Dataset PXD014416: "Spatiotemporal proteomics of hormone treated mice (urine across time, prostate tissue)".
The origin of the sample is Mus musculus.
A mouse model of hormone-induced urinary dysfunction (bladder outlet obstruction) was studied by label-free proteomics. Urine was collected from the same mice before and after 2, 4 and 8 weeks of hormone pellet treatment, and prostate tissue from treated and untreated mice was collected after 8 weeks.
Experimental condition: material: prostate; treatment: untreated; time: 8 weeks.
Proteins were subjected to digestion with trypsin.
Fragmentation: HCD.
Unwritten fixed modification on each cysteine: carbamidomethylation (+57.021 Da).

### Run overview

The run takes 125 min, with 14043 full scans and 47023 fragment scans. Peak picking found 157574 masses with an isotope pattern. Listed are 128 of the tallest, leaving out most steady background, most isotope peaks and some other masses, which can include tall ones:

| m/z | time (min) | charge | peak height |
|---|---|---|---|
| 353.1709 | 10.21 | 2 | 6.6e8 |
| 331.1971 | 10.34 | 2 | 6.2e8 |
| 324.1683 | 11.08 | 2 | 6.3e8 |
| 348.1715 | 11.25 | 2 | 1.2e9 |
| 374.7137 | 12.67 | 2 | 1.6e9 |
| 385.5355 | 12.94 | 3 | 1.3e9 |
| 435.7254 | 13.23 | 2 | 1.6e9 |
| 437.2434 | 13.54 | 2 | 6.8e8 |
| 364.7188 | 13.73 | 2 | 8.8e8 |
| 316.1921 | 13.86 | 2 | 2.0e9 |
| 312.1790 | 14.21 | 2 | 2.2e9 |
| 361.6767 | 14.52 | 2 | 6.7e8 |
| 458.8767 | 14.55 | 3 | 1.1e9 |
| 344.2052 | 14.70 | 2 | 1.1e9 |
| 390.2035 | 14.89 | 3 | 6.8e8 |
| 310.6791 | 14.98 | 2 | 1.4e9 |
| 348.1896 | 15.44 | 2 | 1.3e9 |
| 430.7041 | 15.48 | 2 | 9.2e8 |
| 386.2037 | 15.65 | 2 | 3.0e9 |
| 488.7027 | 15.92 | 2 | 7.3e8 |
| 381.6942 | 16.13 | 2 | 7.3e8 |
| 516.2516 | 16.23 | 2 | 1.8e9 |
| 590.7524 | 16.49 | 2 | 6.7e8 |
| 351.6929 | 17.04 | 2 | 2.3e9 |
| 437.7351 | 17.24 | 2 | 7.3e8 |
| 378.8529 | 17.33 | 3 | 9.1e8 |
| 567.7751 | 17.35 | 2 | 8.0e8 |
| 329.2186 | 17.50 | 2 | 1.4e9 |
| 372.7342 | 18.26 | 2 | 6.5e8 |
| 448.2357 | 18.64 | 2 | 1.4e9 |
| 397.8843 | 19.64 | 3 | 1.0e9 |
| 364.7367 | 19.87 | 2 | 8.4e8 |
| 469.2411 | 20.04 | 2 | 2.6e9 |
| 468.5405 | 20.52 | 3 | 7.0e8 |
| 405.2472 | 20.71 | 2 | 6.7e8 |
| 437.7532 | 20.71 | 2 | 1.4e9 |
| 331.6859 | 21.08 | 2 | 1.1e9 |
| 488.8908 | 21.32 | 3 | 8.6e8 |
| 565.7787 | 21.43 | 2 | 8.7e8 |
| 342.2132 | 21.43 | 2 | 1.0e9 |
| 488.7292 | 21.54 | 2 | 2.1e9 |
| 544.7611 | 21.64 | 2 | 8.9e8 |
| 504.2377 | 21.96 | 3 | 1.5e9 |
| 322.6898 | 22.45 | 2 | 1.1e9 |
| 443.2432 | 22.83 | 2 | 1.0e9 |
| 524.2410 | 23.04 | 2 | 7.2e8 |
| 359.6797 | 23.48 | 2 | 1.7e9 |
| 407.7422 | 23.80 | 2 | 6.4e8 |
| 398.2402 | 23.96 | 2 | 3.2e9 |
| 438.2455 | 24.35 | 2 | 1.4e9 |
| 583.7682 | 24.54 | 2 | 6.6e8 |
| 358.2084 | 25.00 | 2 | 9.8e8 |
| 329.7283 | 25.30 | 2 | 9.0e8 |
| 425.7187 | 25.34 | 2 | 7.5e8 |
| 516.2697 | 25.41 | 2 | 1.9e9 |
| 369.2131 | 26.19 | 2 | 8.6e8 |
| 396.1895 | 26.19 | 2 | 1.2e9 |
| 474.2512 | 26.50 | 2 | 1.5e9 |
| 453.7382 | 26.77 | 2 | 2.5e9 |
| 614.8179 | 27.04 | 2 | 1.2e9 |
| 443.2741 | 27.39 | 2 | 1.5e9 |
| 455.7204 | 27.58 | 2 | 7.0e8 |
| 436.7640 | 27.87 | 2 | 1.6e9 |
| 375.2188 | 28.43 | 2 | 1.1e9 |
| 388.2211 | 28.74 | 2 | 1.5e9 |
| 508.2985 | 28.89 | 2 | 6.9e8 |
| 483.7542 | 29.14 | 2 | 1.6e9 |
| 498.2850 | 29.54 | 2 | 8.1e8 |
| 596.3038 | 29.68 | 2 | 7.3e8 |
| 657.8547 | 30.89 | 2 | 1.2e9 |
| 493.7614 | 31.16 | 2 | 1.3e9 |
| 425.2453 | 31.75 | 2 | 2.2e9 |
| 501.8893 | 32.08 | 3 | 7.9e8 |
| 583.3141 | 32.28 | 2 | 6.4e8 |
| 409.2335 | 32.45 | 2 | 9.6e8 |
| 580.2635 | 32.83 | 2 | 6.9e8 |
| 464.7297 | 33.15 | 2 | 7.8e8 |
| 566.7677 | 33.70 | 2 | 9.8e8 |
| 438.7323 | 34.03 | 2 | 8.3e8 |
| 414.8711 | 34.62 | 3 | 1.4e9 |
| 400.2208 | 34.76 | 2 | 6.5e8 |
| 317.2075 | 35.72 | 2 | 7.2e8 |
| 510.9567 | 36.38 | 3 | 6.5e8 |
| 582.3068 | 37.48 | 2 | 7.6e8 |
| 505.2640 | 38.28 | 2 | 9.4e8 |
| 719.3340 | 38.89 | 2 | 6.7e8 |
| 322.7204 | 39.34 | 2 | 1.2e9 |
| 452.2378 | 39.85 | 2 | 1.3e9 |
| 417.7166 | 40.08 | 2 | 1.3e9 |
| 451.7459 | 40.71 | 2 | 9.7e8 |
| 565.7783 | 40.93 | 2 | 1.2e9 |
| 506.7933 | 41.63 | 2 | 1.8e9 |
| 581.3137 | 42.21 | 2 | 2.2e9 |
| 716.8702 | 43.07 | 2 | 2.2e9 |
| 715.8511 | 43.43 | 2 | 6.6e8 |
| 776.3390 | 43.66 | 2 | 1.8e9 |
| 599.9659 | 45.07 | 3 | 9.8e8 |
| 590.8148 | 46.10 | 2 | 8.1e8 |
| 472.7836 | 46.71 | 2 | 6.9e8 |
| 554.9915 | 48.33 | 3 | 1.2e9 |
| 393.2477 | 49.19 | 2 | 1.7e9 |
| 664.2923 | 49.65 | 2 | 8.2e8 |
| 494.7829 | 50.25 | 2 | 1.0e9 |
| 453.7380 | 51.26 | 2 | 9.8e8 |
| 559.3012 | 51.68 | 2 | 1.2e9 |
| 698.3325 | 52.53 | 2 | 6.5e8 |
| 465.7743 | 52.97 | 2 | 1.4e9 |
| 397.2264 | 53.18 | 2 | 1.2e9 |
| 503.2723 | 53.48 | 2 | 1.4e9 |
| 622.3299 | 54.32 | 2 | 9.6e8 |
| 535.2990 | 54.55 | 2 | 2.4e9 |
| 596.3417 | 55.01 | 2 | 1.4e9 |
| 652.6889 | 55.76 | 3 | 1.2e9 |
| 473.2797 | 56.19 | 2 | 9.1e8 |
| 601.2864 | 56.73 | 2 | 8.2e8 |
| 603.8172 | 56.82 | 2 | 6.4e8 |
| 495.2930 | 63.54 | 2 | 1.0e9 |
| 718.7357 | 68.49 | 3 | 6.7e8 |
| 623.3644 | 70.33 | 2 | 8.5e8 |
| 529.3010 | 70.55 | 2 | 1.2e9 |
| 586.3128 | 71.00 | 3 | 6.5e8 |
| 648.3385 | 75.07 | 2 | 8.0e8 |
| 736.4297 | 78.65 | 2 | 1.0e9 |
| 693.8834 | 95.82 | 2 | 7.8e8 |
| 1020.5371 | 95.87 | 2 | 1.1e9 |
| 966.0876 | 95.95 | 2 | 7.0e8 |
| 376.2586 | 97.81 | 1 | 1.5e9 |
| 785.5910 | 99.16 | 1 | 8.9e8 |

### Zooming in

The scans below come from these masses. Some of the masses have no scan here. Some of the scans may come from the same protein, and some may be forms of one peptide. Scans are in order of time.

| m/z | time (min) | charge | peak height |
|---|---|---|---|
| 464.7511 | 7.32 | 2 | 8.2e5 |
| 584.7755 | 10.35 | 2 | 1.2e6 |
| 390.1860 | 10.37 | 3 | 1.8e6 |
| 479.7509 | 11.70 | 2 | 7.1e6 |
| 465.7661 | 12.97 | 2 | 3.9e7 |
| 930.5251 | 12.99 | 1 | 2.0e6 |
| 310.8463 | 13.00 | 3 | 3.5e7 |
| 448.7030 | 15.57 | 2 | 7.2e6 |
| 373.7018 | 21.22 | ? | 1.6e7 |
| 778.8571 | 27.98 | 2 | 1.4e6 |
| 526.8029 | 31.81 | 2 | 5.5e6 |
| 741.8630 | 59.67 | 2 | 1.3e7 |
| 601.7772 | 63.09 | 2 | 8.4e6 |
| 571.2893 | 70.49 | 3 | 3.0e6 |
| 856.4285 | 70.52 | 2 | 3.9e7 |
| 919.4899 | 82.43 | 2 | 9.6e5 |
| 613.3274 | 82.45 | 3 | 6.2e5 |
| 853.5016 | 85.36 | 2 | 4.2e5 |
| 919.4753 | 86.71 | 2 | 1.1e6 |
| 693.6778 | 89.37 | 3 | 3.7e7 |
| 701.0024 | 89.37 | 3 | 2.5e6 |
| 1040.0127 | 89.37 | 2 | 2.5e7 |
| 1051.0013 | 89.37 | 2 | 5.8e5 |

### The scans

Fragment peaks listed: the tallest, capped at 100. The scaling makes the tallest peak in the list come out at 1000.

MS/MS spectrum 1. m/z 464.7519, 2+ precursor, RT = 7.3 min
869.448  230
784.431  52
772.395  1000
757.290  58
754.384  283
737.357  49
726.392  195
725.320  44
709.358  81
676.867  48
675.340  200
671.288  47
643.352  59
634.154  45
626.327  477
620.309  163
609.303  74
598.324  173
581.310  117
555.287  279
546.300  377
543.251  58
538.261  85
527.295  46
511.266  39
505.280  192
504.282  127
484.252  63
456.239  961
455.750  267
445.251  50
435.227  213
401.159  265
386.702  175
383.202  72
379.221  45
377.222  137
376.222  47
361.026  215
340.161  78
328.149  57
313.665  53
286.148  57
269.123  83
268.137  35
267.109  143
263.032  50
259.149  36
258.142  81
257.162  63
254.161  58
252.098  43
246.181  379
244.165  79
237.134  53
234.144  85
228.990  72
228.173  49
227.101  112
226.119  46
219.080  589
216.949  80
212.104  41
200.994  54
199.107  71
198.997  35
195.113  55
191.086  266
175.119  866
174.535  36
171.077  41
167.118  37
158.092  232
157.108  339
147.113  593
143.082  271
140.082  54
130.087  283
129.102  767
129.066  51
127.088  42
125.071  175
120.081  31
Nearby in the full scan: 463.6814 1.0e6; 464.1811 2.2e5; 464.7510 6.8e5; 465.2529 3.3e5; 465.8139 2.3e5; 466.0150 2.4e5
Proposed peptide: RPETAAQR, probability 99%
Source protein: ERO1-like protein alpha (Ero1a, Q8R180)
Matched peaks: 143.08: int(AA), 157.11: y1-H2O, 158.09: y1-NH3, 175.12: y1, 199.11: int(PE-CO), 227.10: int(PE), 237.13: b2-NH3, 254.16: b2, 286.15: y2-NH3, 313.67: b6^2+, 328.15: int(PET), 383.20: b3, 386.70: y7^2+, 445.25: y4, 455.75: prec-H2O^2+, 456.24: prec-NH3^2+, 484.25: b4, 527.30: a5, 538.26: b5-NH3, 546.30: y5, 555.29: b5, 609.30: b6-NH3, 626.33: b6, 675.34: y6, 726.39: a7, 737.36: b7-NH3, 754.38: b7, 772.40: y7

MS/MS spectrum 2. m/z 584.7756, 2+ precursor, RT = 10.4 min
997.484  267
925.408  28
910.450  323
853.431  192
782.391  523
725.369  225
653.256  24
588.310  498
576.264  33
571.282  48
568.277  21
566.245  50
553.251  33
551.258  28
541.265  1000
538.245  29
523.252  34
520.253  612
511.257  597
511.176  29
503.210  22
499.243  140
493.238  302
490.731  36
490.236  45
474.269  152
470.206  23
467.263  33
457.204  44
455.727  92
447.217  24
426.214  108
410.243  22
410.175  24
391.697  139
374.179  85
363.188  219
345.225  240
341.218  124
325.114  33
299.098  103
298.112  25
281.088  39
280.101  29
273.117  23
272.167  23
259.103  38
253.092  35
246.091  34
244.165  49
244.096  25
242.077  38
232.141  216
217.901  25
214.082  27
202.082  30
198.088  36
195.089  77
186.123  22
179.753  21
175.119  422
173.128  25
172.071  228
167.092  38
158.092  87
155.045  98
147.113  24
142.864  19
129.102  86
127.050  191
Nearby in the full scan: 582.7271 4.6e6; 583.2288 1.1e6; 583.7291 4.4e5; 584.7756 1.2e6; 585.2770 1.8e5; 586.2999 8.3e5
Proposed peptide: GNSGAGHNEIGR, probability 99%
Source protein: Cell adhesion molecule CEACAM10 (Ceacam10, Q61400)
Matched peaks: 155.05: b2-NH3, 158.09: y1-NH3, 167.09: int(GH-CO), 172.07: b2, 175.12: y1, 195.09: int(GH), 202.08: int(NS), 232.14: y2, 242.08: b3-NH3, 259.10: b3, 273.12: int(SGAG), 298.11: b4-H2O, 299.10: b4-NH3, 345.23: y3, 363.19: y6^2+, 391.70: y7^2+, 447.22: y9-NH3^2+, 455.73: y9^2+, 474.27: y4, 490.24: y10-H2O^2+, 490.73: y10-NH3^2+, 499.24: y10^2+, 571.28: y5-NH3, 576.26: prec-NH3^2+, 588.31: y5, 725.37: y6, 782.39: y7, 853.43: y8, 910.45: y9, 997.48: y10

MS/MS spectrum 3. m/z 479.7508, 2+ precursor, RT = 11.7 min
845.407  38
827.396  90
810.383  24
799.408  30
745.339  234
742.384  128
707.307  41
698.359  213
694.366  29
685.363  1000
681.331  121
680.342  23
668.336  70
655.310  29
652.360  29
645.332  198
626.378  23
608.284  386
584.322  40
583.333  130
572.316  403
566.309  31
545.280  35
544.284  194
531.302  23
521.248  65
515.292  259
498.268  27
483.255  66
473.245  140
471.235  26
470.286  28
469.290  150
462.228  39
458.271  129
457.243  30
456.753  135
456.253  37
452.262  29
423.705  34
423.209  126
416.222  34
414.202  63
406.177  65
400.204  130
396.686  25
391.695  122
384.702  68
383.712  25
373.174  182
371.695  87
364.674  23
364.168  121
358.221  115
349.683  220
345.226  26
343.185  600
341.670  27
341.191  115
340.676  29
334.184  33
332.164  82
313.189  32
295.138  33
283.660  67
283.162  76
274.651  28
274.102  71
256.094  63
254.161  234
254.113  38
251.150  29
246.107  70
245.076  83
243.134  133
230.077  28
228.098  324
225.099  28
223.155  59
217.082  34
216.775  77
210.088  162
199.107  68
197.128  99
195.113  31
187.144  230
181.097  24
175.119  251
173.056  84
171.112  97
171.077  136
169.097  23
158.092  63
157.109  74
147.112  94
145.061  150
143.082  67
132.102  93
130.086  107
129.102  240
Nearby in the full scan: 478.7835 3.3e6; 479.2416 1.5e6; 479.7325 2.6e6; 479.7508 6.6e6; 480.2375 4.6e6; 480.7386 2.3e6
Proposed peptide: RPSKNDEL, probability 99%
Source protein: Hypoxia up-regulated protein 1 (Hyou1, Q9JKR6)
Matched peaks: 132.10: y1, 243.13: y2-H2O, 254.16: b2, 283.16: b5-H2O^2+, 283.66: b5-NH3^2+, 340.68: b6-H2O^2+, 341.19: b3, 349.68: b6^2+, 414.20: b7^2+, 452.26: b4-NH3, 469.29: b4, 471.24: prec-NH3^2+, 566.31: b5-NH3, 583.33: b5, 680.34: b6-H2O, 681.33: b6-NH3, 698.36: b6, 799.41: a7, 810.38: b7-NH3, 827.40: b7
Likely co-fragmented peptide: SGAPTAGPGSR (2+, m/z 479.24): 145.06: b2, 175.12: y1, 416.22: y4, 473.25: y5, 544.28: y6, 645.33: y7, 742.38: y8

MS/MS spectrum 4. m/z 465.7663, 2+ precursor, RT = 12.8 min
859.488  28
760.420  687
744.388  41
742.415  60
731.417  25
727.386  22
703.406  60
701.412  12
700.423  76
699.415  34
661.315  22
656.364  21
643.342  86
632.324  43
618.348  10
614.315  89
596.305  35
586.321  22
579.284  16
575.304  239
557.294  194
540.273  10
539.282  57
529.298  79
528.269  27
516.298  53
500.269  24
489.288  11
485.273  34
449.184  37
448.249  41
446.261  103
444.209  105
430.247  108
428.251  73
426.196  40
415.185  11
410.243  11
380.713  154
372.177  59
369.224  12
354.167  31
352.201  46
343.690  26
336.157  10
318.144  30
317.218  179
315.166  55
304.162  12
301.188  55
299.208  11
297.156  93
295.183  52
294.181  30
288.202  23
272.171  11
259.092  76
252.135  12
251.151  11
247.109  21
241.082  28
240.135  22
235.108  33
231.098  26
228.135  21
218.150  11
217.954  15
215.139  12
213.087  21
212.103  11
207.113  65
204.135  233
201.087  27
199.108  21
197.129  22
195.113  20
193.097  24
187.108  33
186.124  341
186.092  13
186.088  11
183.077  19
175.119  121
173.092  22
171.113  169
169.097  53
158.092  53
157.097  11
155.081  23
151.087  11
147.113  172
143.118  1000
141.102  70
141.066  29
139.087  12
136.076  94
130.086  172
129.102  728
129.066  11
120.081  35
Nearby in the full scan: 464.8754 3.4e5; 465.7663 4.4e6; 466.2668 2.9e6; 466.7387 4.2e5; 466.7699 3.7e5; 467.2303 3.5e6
Proposed peptide: AVGKEELGK, probability 99%
Source protein: Hypoxia up-regulated protein 1 (Hyou1, Q9JKR6)
Matched peaks: 129.10: y1-H2O, 130.09: y1-NH3, 143.12: a2, 147.11: y1, 157.10: int(VG), 171.11: b2, 186.12: y2-H2O, 187.11: y2-NH3, 204.14: y2, 228.14: b3, 231.10: int(EE-CO), 241.08: int(EE-H2O), 259.09: int(EE), 297.16: int(GKE-H2O), 299.21: y3-H2O, 315.17: int(GKE), 317.22: y3, 343.69: y6-NH3^2+, 352.20: y6^2+, 354.17: int(EEL-H2O), 372.18: int(EEL), 380.71: y7^2+, 428.25: y4-H2O, 430.25: y8^2+, 444.21: int(GKEE), 446.26: y4, 485.27: b5, 500.27: int(KEEL), 557.29: y5-H2O, 575.30: y5, 586.32: a6, 596.31: b6-H2O, 614.32: b6, 703.41: y6, 742.42: y7-H2O, 760.42: y7, 859.49: y8

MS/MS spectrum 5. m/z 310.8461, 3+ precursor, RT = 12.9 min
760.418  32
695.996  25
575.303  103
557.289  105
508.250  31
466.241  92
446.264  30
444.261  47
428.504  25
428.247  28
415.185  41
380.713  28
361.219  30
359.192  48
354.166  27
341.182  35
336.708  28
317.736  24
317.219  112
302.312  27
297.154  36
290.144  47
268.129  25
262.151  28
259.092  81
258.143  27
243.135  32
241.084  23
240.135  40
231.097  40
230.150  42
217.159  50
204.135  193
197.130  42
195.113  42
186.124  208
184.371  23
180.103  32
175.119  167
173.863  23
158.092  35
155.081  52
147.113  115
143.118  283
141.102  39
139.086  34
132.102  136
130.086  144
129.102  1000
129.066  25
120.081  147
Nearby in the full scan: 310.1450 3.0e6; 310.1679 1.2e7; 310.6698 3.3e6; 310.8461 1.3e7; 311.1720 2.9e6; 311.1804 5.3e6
The same neutral mass as scan 4, at another charge and at about the same time. The peaks in common include that scan's y1, y2, y3, y4, y5, y7 and y7^2+.
Proposed peptide: AVGKEELGK, probability 99%
Source protein: Hypoxia up-regulated protein 1 (Hyou1, Q9JKR6)
Matched peaks: 129.10: y1-H2O, 130.09: y1-NH3, 143.12: a2, 147.11: y1, 186.12: y2-H2O, 204.14: y2, 317.22: y3, 380.71: y7^2+, 428.25: y4-H2O, 446.26: y4, 557.29: y5-H2O, 575.30: y5, 760.42: y7

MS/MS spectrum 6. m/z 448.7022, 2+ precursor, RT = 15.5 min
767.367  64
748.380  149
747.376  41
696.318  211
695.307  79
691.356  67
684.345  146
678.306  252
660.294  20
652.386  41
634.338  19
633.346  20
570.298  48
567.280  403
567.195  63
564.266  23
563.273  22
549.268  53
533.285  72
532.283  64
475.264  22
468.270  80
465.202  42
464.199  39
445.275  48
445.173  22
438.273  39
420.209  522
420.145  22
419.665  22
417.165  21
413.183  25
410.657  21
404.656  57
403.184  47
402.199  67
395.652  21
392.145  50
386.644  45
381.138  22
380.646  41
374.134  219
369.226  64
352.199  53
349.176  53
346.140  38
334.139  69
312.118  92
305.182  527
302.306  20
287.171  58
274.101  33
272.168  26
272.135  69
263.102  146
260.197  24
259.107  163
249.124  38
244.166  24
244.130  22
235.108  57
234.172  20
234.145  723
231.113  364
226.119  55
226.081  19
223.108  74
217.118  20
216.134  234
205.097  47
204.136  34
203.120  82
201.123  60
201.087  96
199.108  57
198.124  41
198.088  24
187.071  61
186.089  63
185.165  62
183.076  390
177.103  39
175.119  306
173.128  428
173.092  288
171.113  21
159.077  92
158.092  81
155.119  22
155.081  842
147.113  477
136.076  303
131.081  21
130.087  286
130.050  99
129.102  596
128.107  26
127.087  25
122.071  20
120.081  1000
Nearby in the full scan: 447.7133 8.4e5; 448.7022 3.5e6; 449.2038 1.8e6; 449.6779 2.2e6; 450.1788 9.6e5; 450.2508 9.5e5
Proposed peptide: EAEFDASK, probability 99%
Source protein: Myosin light chain 3 (Myl3, P09542)
Matched peaks: 120.08: Imm-F, 129.10: y1-H2O, 130.09: y1-NH3, 131.08: int(AS-CO), 147.11: y1, 159.08: int(AS), 173.09: a2, 183.08: b2-H2O, 187.07: int(DA), 201.09: b2, 216.13: y2-H2O, 217.12: y2-NH3, 234.15: y2, 235.11: int(FD-CO), 263.10: int(FD), 274.10: int(DAS), 287.17: y3-H2O, 305.18: y3, 312.12: b3-H2O, 334.14: int(FDA), 374.13: int(EFD-H2O), 392.15: int(EFD), 402.20: y4-H2O, 403.18: y4-NH3, 420.21: y4, 549.27: y5-H2O, 567.28: y5, 678.31: y6-H2O, 696.32: y6

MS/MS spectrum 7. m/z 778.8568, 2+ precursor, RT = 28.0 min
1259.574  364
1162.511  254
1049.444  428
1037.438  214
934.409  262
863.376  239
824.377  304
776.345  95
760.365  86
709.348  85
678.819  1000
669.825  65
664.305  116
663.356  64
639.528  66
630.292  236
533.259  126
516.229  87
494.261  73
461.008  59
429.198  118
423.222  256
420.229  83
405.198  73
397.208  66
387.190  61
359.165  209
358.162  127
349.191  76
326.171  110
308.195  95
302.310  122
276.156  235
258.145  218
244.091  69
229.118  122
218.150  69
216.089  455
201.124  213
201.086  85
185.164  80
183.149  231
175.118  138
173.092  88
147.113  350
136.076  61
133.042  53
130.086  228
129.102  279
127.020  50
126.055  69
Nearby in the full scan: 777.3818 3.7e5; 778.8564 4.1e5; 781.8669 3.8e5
Proposed peptide: AEPPLN(deam)ASAGDQEEK, probability 99%
Source protein: Hypoxia up-regulated protein 1 (Hyou1, Q9JKR6)
Matched peaks: 129.10: y1-H2O, 130.09: y1-NH3, 147.11: y1, 173.09: a2, 201.09: b2, 201.12: int(LN(deam)-CO), 229.12: int(LN(deam)), 244.09: int(DQ), 258.15: y2-H2O, 276.16: y2, 308.20: int(PPL), 326.17: int(PLN(deam)), 387.19: y3-H2O, 397.21: int(PLN(deam)A), 405.20: y3, 423.22: int(PPLN(deam)), 494.26: int(PPLN(deam)A), 516.23: y4-NH3, 533.26: y4, 630.29: y12^2+, 678.82: y13^2+, 776.35: y7, 863.38: y8, 934.41: y9, 1049.44: y10, 1162.51: y11, 1259.57: y12

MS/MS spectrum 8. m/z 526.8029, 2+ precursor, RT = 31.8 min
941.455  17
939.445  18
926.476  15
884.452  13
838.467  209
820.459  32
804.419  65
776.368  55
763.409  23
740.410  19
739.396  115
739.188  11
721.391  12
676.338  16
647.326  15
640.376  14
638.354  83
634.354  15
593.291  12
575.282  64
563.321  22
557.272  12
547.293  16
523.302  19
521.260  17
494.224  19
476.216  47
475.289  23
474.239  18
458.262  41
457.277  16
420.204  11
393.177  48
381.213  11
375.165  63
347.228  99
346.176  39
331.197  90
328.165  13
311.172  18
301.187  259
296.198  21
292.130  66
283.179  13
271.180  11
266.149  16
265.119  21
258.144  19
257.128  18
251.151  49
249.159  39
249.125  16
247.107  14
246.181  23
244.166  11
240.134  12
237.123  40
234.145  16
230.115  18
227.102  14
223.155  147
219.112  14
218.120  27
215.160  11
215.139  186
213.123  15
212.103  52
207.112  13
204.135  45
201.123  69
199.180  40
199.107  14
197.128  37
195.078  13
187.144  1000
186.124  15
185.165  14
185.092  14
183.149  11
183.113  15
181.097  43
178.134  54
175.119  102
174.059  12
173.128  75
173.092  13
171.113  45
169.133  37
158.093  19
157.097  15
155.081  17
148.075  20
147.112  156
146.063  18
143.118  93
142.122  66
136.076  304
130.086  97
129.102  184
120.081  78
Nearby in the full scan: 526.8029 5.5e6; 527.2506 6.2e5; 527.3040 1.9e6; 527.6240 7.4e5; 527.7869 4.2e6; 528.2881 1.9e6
Proposed peptide: TIVTYQTVK, probability 99%
Source protein: Hypoxia up-regulated protein 1 (Hyou1, Q9JKR6)
Matched peaks: 129.10: y1-H2O, 130.09: y1-NH3, 136.08: Imm-Y, 147.11: y1, 173.13: int(VT-CO), 183.11: int(VT-H2O), 187.14: a2, 197.13: b2-H2O, 201.12: int(VT), 212.10: int(QT-H2O), 215.14: b2, 230.12: int(QT), 237.12: int(TY-CO), 246.18: y2, 247.11: int(TY-H2O), 265.12: int(TY), 292.13: int(YQ), 296.20: b3-H2O, 347.23: y3, 375.17: int(TYQ-H2O), 393.18: int(TYQ), 457.28: y4-H2O, 458.26: y4-NH3, 475.29: y4, 494.22: int(TYQT), 638.35: y5, 721.39: y6-H2O, 739.40: y6, 820.46: y7-H2O, 838.47: y7

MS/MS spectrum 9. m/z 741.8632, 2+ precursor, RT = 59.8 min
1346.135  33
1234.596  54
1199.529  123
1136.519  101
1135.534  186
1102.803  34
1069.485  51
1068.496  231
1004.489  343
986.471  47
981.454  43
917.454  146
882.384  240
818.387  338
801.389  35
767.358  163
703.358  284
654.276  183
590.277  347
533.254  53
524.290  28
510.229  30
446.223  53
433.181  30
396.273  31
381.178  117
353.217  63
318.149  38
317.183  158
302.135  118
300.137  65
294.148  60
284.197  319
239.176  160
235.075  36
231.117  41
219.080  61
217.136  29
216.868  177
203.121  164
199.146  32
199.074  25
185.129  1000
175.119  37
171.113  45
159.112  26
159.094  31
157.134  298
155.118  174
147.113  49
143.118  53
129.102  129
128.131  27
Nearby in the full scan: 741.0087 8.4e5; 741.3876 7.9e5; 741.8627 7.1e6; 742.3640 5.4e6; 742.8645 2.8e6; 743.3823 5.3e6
Proposed peptide: LAVMSVDLGSESM(ox)K, probability 99%
Source protein: Hypoxia up-regulated protein 1 (Hyou1, Q9JKR6)
Matched peaks: 129.10: y1-H2O, 143.12: int(AV-CO), 147.11: y1, 157.13: a2, 171.11: int(AV), 185.13: b2, 203.12: int(VM-CO), 219.08: int(MS), 231.12: int(VM), 235.08: int(SM(ox)), 284.20: b3, 294.15: y2, 300.14: int(VMS-H2O), 302.14: int(SVD), 317.18: y3-CH4SO, 318.15: int(VMS), 381.18: y3, 433.18: y8-NH3^2+, 446.22: y4-CH4SO, 510.23: y4, 533.25: y5-CH4SO, 590.28: y6-CH4SO, 654.28: y6, 703.36: y7-CH4SO, 767.36: y7, 818.39: y8-CH4SO, 882.38: y8, 917.45: y9-CH4SO, 981.45: y9, 1004.49: y10-CH4SO, 1068.50: y10, 1135.53: y11-CH4SO, 1199.53: y11, 1234.60: y12-CH4SO

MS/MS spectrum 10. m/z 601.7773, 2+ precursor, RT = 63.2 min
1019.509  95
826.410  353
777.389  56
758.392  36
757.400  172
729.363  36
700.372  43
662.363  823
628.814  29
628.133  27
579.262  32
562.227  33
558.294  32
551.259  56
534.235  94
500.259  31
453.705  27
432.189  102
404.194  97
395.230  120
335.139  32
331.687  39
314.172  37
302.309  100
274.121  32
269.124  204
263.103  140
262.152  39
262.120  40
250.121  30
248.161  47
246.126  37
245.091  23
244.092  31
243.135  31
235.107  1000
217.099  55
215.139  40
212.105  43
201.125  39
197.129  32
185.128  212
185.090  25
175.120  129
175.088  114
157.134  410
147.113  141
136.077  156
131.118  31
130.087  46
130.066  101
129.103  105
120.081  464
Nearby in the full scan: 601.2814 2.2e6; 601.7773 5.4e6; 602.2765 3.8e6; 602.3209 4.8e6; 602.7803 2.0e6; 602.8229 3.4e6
Proposed peptide: no confident match

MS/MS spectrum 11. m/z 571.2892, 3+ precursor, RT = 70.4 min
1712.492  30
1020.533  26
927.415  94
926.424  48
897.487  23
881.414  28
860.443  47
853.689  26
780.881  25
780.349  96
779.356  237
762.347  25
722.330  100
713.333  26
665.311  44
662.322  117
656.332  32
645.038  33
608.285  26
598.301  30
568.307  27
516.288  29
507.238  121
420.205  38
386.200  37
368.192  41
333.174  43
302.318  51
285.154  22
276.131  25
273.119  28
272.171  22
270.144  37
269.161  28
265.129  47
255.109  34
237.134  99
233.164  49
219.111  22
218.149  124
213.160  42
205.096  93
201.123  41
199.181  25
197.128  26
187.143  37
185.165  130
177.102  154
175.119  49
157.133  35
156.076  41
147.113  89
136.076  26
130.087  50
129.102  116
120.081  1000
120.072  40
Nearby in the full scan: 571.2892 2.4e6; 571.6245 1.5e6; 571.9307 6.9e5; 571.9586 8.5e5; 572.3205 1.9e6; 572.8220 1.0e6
Proposed peptide: LGNTISSLFGGGTSSDAK, probability 99%
Source protein: Hypoxia up-regulated protein 1 (Hyou1, Q9JKR6)
Matched peaks: 120.08: Imm-F, 129.10: y1-H2O, 130.09: y1-NH3, 147.11: y1, 177.10: int(FG-CO), 201.12: y2-NH3, 205.10: int(FG), 218.15: y2, 255.11: int(GNT-H2O), 273.12: int(GNT), 285.15: b3, 333.17: y3, 368.19: b4-H2O, 386.20: b4, 420.21: y4, 507.24: y5, 568.31: b6-H2O, 608.29: y6, 656.33: b7-NH3, 665.31: y7, 722.33: y8, 779.36: y9, 926.42: y10

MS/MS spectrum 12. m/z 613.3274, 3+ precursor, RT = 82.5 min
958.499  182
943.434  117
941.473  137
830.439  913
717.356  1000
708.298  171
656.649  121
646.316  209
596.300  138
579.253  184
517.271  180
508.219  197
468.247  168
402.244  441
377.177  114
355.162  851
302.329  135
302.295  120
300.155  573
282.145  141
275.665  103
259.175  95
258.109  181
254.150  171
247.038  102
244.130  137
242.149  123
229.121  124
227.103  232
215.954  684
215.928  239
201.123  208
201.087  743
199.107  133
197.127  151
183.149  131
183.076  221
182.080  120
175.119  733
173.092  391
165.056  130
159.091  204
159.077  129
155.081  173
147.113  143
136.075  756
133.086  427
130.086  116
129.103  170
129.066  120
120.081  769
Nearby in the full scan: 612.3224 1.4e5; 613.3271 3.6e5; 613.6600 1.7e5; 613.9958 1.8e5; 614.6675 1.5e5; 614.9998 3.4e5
Proposed peptide: EAVIPEQLQIAEDNLR, probability 99%
Source protein: Choline transporter-like protein 1 (Slc44a1, Q6X893)
Matched peaks: 173.09: a2, 175.12: y1, 183.08: b2-H2O, 199.11: int(PE-CO), 201.09: b2, 227.10: int(PE), 242.15: int(QL), 258.11: int(EQ), 282.15: b3-H2O, 300.16: b3, 355.16: int(PEQ), 402.24: y3, 468.25: int(IPEQ), 517.27: y4, 646.32: y5, 717.36: y6, 830.44: y7, 941.47: y8-NH3, 958.50: y8

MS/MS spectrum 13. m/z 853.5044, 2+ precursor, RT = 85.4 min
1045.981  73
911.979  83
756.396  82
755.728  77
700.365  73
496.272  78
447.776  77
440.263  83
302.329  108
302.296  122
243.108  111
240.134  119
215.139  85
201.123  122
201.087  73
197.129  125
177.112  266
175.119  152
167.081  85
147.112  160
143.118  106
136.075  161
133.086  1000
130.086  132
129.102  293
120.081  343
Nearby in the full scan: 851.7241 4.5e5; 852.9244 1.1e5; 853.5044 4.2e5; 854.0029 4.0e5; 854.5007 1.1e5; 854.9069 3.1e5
Proposed peptide: no confident match

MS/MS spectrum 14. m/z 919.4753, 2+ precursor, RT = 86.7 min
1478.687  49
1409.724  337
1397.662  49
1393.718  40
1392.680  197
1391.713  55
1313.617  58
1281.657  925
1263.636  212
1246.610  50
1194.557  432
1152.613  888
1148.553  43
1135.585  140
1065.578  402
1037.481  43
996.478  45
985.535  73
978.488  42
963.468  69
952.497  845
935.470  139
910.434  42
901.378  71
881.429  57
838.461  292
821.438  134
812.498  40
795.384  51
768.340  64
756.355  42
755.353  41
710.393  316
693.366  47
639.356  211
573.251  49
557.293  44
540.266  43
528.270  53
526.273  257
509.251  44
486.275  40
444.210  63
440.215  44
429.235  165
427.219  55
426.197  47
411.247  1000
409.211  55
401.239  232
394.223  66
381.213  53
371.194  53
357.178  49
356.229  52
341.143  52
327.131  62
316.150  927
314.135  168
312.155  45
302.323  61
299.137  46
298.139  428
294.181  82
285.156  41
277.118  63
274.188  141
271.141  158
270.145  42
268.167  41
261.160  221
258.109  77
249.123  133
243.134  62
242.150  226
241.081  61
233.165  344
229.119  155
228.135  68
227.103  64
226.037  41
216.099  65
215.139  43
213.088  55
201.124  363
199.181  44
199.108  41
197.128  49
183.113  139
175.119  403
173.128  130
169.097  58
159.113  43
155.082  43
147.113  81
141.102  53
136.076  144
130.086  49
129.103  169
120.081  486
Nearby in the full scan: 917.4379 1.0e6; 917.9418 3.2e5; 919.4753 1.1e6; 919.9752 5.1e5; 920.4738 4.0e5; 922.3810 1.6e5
Proposed peptide: LSDLQESINQALDHVR, probability 99%
Source protein: Laminin subunit alpha-4 (Lama4, P97927)
Matched peaks: 173.13: a2, 175.12: y1, 183.11: b2-H2O, 201.12: b2, 228.14: int(IN), 229.12: int(DL), 242.15: int(LQ), 258.11: int(QE), 274.19: y2, 298.14: b3-H2O, 316.15: b3, 357.18: int(DLQ), 371.19: int(LQE), 394.22: y3-NH3, 401.24: a4, 411.25: y3, 429.24: b4, 444.21: int(SDLQ), 509.25: y4-NH3, 526.27: y4, 540.27: b5-NH3, 557.29: b5, 639.36: y5, 693.37: y6-NH3, 710.39: y6, 755.35: b7-H2O, 838.46: y7, 935.47: y8-NH3, 952.50: y8, 1065.58: y9, 1135.59: y10-NH3, 1152.61: y10, 1263.64: y11-H2O, 1281.66: y11, 1391.71: y12-H2O, 1392.68: y12-NH3, 1409.72: y12

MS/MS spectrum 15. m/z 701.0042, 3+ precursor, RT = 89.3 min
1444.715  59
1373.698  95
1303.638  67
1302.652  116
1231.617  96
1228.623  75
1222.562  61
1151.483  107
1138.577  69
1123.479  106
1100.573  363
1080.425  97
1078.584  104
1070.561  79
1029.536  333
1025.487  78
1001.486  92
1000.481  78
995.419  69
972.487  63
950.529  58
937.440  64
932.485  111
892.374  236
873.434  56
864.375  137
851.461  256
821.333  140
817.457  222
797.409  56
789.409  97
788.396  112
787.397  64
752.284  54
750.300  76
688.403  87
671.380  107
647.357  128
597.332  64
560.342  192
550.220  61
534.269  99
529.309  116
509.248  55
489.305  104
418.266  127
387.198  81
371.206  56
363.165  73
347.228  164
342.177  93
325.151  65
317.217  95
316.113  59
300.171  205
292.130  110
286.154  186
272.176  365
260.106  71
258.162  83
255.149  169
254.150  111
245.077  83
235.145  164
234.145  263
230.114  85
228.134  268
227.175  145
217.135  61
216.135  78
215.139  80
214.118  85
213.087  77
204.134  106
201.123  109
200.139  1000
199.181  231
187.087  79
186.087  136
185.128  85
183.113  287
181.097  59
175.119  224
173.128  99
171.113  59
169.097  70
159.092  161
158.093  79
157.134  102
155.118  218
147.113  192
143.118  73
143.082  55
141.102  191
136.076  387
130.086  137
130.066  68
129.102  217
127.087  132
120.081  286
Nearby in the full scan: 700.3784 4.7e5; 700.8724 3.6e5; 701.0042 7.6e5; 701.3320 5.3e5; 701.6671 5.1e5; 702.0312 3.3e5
Proposed peptide: NINADEAAAMGAVYQAAALSK plus a sodium ion in place of a proton (+21.982 Da), site not determined, probability 90%
Source protein: Hypoxia up-regulated protein 1 (Hyou1, Q9JKR6)
Matched peaks: 129.10: y1-H2O, 130.09: y1-NH3, 136.08: Imm-Y, 147.11: y1, 200.14: a2, 201.12: y4-NH3^2+, 214.12: int(AAA), 216.14: y2-H2O, 228.13: b2, 234.15: y2, 260.11: int(AMG), 325.15: b3-NH3, 342.18: b3, 347.23: y3, 363.17: int(YQA), 418.27: y4, 489.31: y5, 560.34: y6, 671.38: y7-NH3, 688.40: y7, 750.30: b7, 787.40: y16^2+, 821.33: b8, 851.46: y8, 892.37: b9, 937.44: y19^2+, 950.53: y9, 1078.58: y11, 1080.43: b11, 1123.48: a12, 1151.48: b12

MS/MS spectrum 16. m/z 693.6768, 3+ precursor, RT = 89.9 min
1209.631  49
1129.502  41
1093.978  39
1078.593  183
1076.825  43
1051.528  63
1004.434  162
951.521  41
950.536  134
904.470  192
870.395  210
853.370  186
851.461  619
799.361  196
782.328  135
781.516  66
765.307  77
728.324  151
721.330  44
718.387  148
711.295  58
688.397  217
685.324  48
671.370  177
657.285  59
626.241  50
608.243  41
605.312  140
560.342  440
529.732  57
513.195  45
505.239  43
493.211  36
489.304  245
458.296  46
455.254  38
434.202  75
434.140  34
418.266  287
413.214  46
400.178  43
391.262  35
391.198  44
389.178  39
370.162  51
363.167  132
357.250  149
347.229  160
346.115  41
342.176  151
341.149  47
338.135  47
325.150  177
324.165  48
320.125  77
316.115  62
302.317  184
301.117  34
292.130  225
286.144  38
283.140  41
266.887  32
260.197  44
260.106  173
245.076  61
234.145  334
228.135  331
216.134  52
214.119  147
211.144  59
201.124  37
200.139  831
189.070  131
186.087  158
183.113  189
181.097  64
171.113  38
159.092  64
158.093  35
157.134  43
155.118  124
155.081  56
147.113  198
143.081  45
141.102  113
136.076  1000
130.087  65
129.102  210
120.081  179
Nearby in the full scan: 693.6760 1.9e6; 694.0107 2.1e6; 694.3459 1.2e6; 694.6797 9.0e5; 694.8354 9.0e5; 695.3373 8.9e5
Against scan 15, this peptide measures about 21.98 Da lighter. The peaks in common include that scan's y3, y4, y5, y6, y7, y8, y9 and y11. Shifted by that mass: that scan's b7 to 728.32, b8 to 799.36, b9 to 870.40, b12 to 1129.50.
Proposed peptide: NINADEAAAMGAVYQAAALSK, probability 99%
Source protein: Hypoxia up-regulated protein 1 (Hyou1, Q9JKR6)
Matched peaks: 129.10: y1-H2O, 130.09: y1-NH3, 136.08: Imm-Y, 143.08: int(AA), 147.11: y1, 158.09: int(NA-CO), 171.11: int(AV), 186.09: int(NA), 189.07: int(MG), 200.14: a2, 201.12: y4-NH3^2+, 214.12: int(AAA), 216.13: y2-H2O, 228.14: b2, 234.15: y2, 245.08: int(DE), 260.11: int(AMG), 292.13: int(YQ), 301.12: int(NAD), 316.12: int(ADE), 324.17: b3-H2O, 325.15: b3-NH3, 342.18: b3, 347.23: y3, 363.17: int(YQA), 391.20: int(VYQ), 413.21: b4, 418.27: y4, 434.20: int(YQAA), 489.30: y5, 560.34: y6, 605.31: y12^2+, 657.29: b6, 671.37: y7-NH3, 688.40: y7, 711.30: b7-NH3, 728.32: b7, 782.33: b8-NH3, 799.36: b8, 851.46: y8, 853.37: b9-NH3, 870.40: b9, 950.54: y9, 1078.59: y11, 1129.50: b12, 1209.63: y12

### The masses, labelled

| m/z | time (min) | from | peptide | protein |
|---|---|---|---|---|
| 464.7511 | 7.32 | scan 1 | RPETAAQR | Ero1a |
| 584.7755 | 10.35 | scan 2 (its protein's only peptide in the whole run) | GNSGAGHNEIGR | Ceacam10 (rests on one peptide) |
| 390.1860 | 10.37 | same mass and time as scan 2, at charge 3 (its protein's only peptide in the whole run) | GNSGAGHNEIGR | Ceacam10 (rests on one peptide) |
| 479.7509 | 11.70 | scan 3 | RPSKNDEL | Hyou1 |
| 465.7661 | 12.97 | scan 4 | AVGKEELGK | Hyou1 |
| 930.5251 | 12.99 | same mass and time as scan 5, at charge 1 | AVGKEELGK | Hyou1 |
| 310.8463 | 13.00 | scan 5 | AVGKEELGK | Hyou1 |
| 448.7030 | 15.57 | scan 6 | EAEFDASK | Myl3 |
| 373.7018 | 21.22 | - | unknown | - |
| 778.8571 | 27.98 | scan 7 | AEPPLN(deam)ASAGDQEEK | Hyou1 |
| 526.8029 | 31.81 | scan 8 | TIVTYQTVK | Hyou1 |
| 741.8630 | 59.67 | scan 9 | LAVMSVDLGSESM(ox)K | Hyou1 |
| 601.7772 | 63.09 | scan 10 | unknown | - |
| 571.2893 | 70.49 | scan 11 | LGNTISSLFGGGTSSDAK | Hyou1 |
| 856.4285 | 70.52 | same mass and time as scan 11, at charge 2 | LGNTISSLFGGGTSSDAK | Hyou1 |
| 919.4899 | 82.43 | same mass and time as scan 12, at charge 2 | EAVIPEQLQIAEDNLR | Slc44a1 |
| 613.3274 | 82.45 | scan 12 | EAVIPEQLQIAEDNLR | Slc44a1 |
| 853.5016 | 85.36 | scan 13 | unknown | - |
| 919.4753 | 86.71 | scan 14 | LSDLQESINQALDHVR | Lama4 |
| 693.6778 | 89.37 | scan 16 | NINADEAAAMGAVYQAAALSK | Hyou1 |
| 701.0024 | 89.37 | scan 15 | NINADEAAAMGAVYQAAALSK with a sodium ion in place of a proton (+21.982 Da); the site is not settled | Hyou1 |
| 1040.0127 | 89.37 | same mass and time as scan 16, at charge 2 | NINADEAAAMGAVYQAAALSK | Hyou1 |
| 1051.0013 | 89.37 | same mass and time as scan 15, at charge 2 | NINADEAAAMGAVYQAAALSK plus a sodium ion in place of a proton (+21.982 Da), site not determined | Hyou1 |

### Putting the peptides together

- Scans 3, 4, 5, 7, 8, 9, 11, 15 and 16: 7 peptides of Hypoxia up-regulated protein 1 (Hyou1, Q9JKR6). These scans cover residues 33-46, 241-249, 399-428, 577-594, 926-940 and 992-999 of its 999 residues.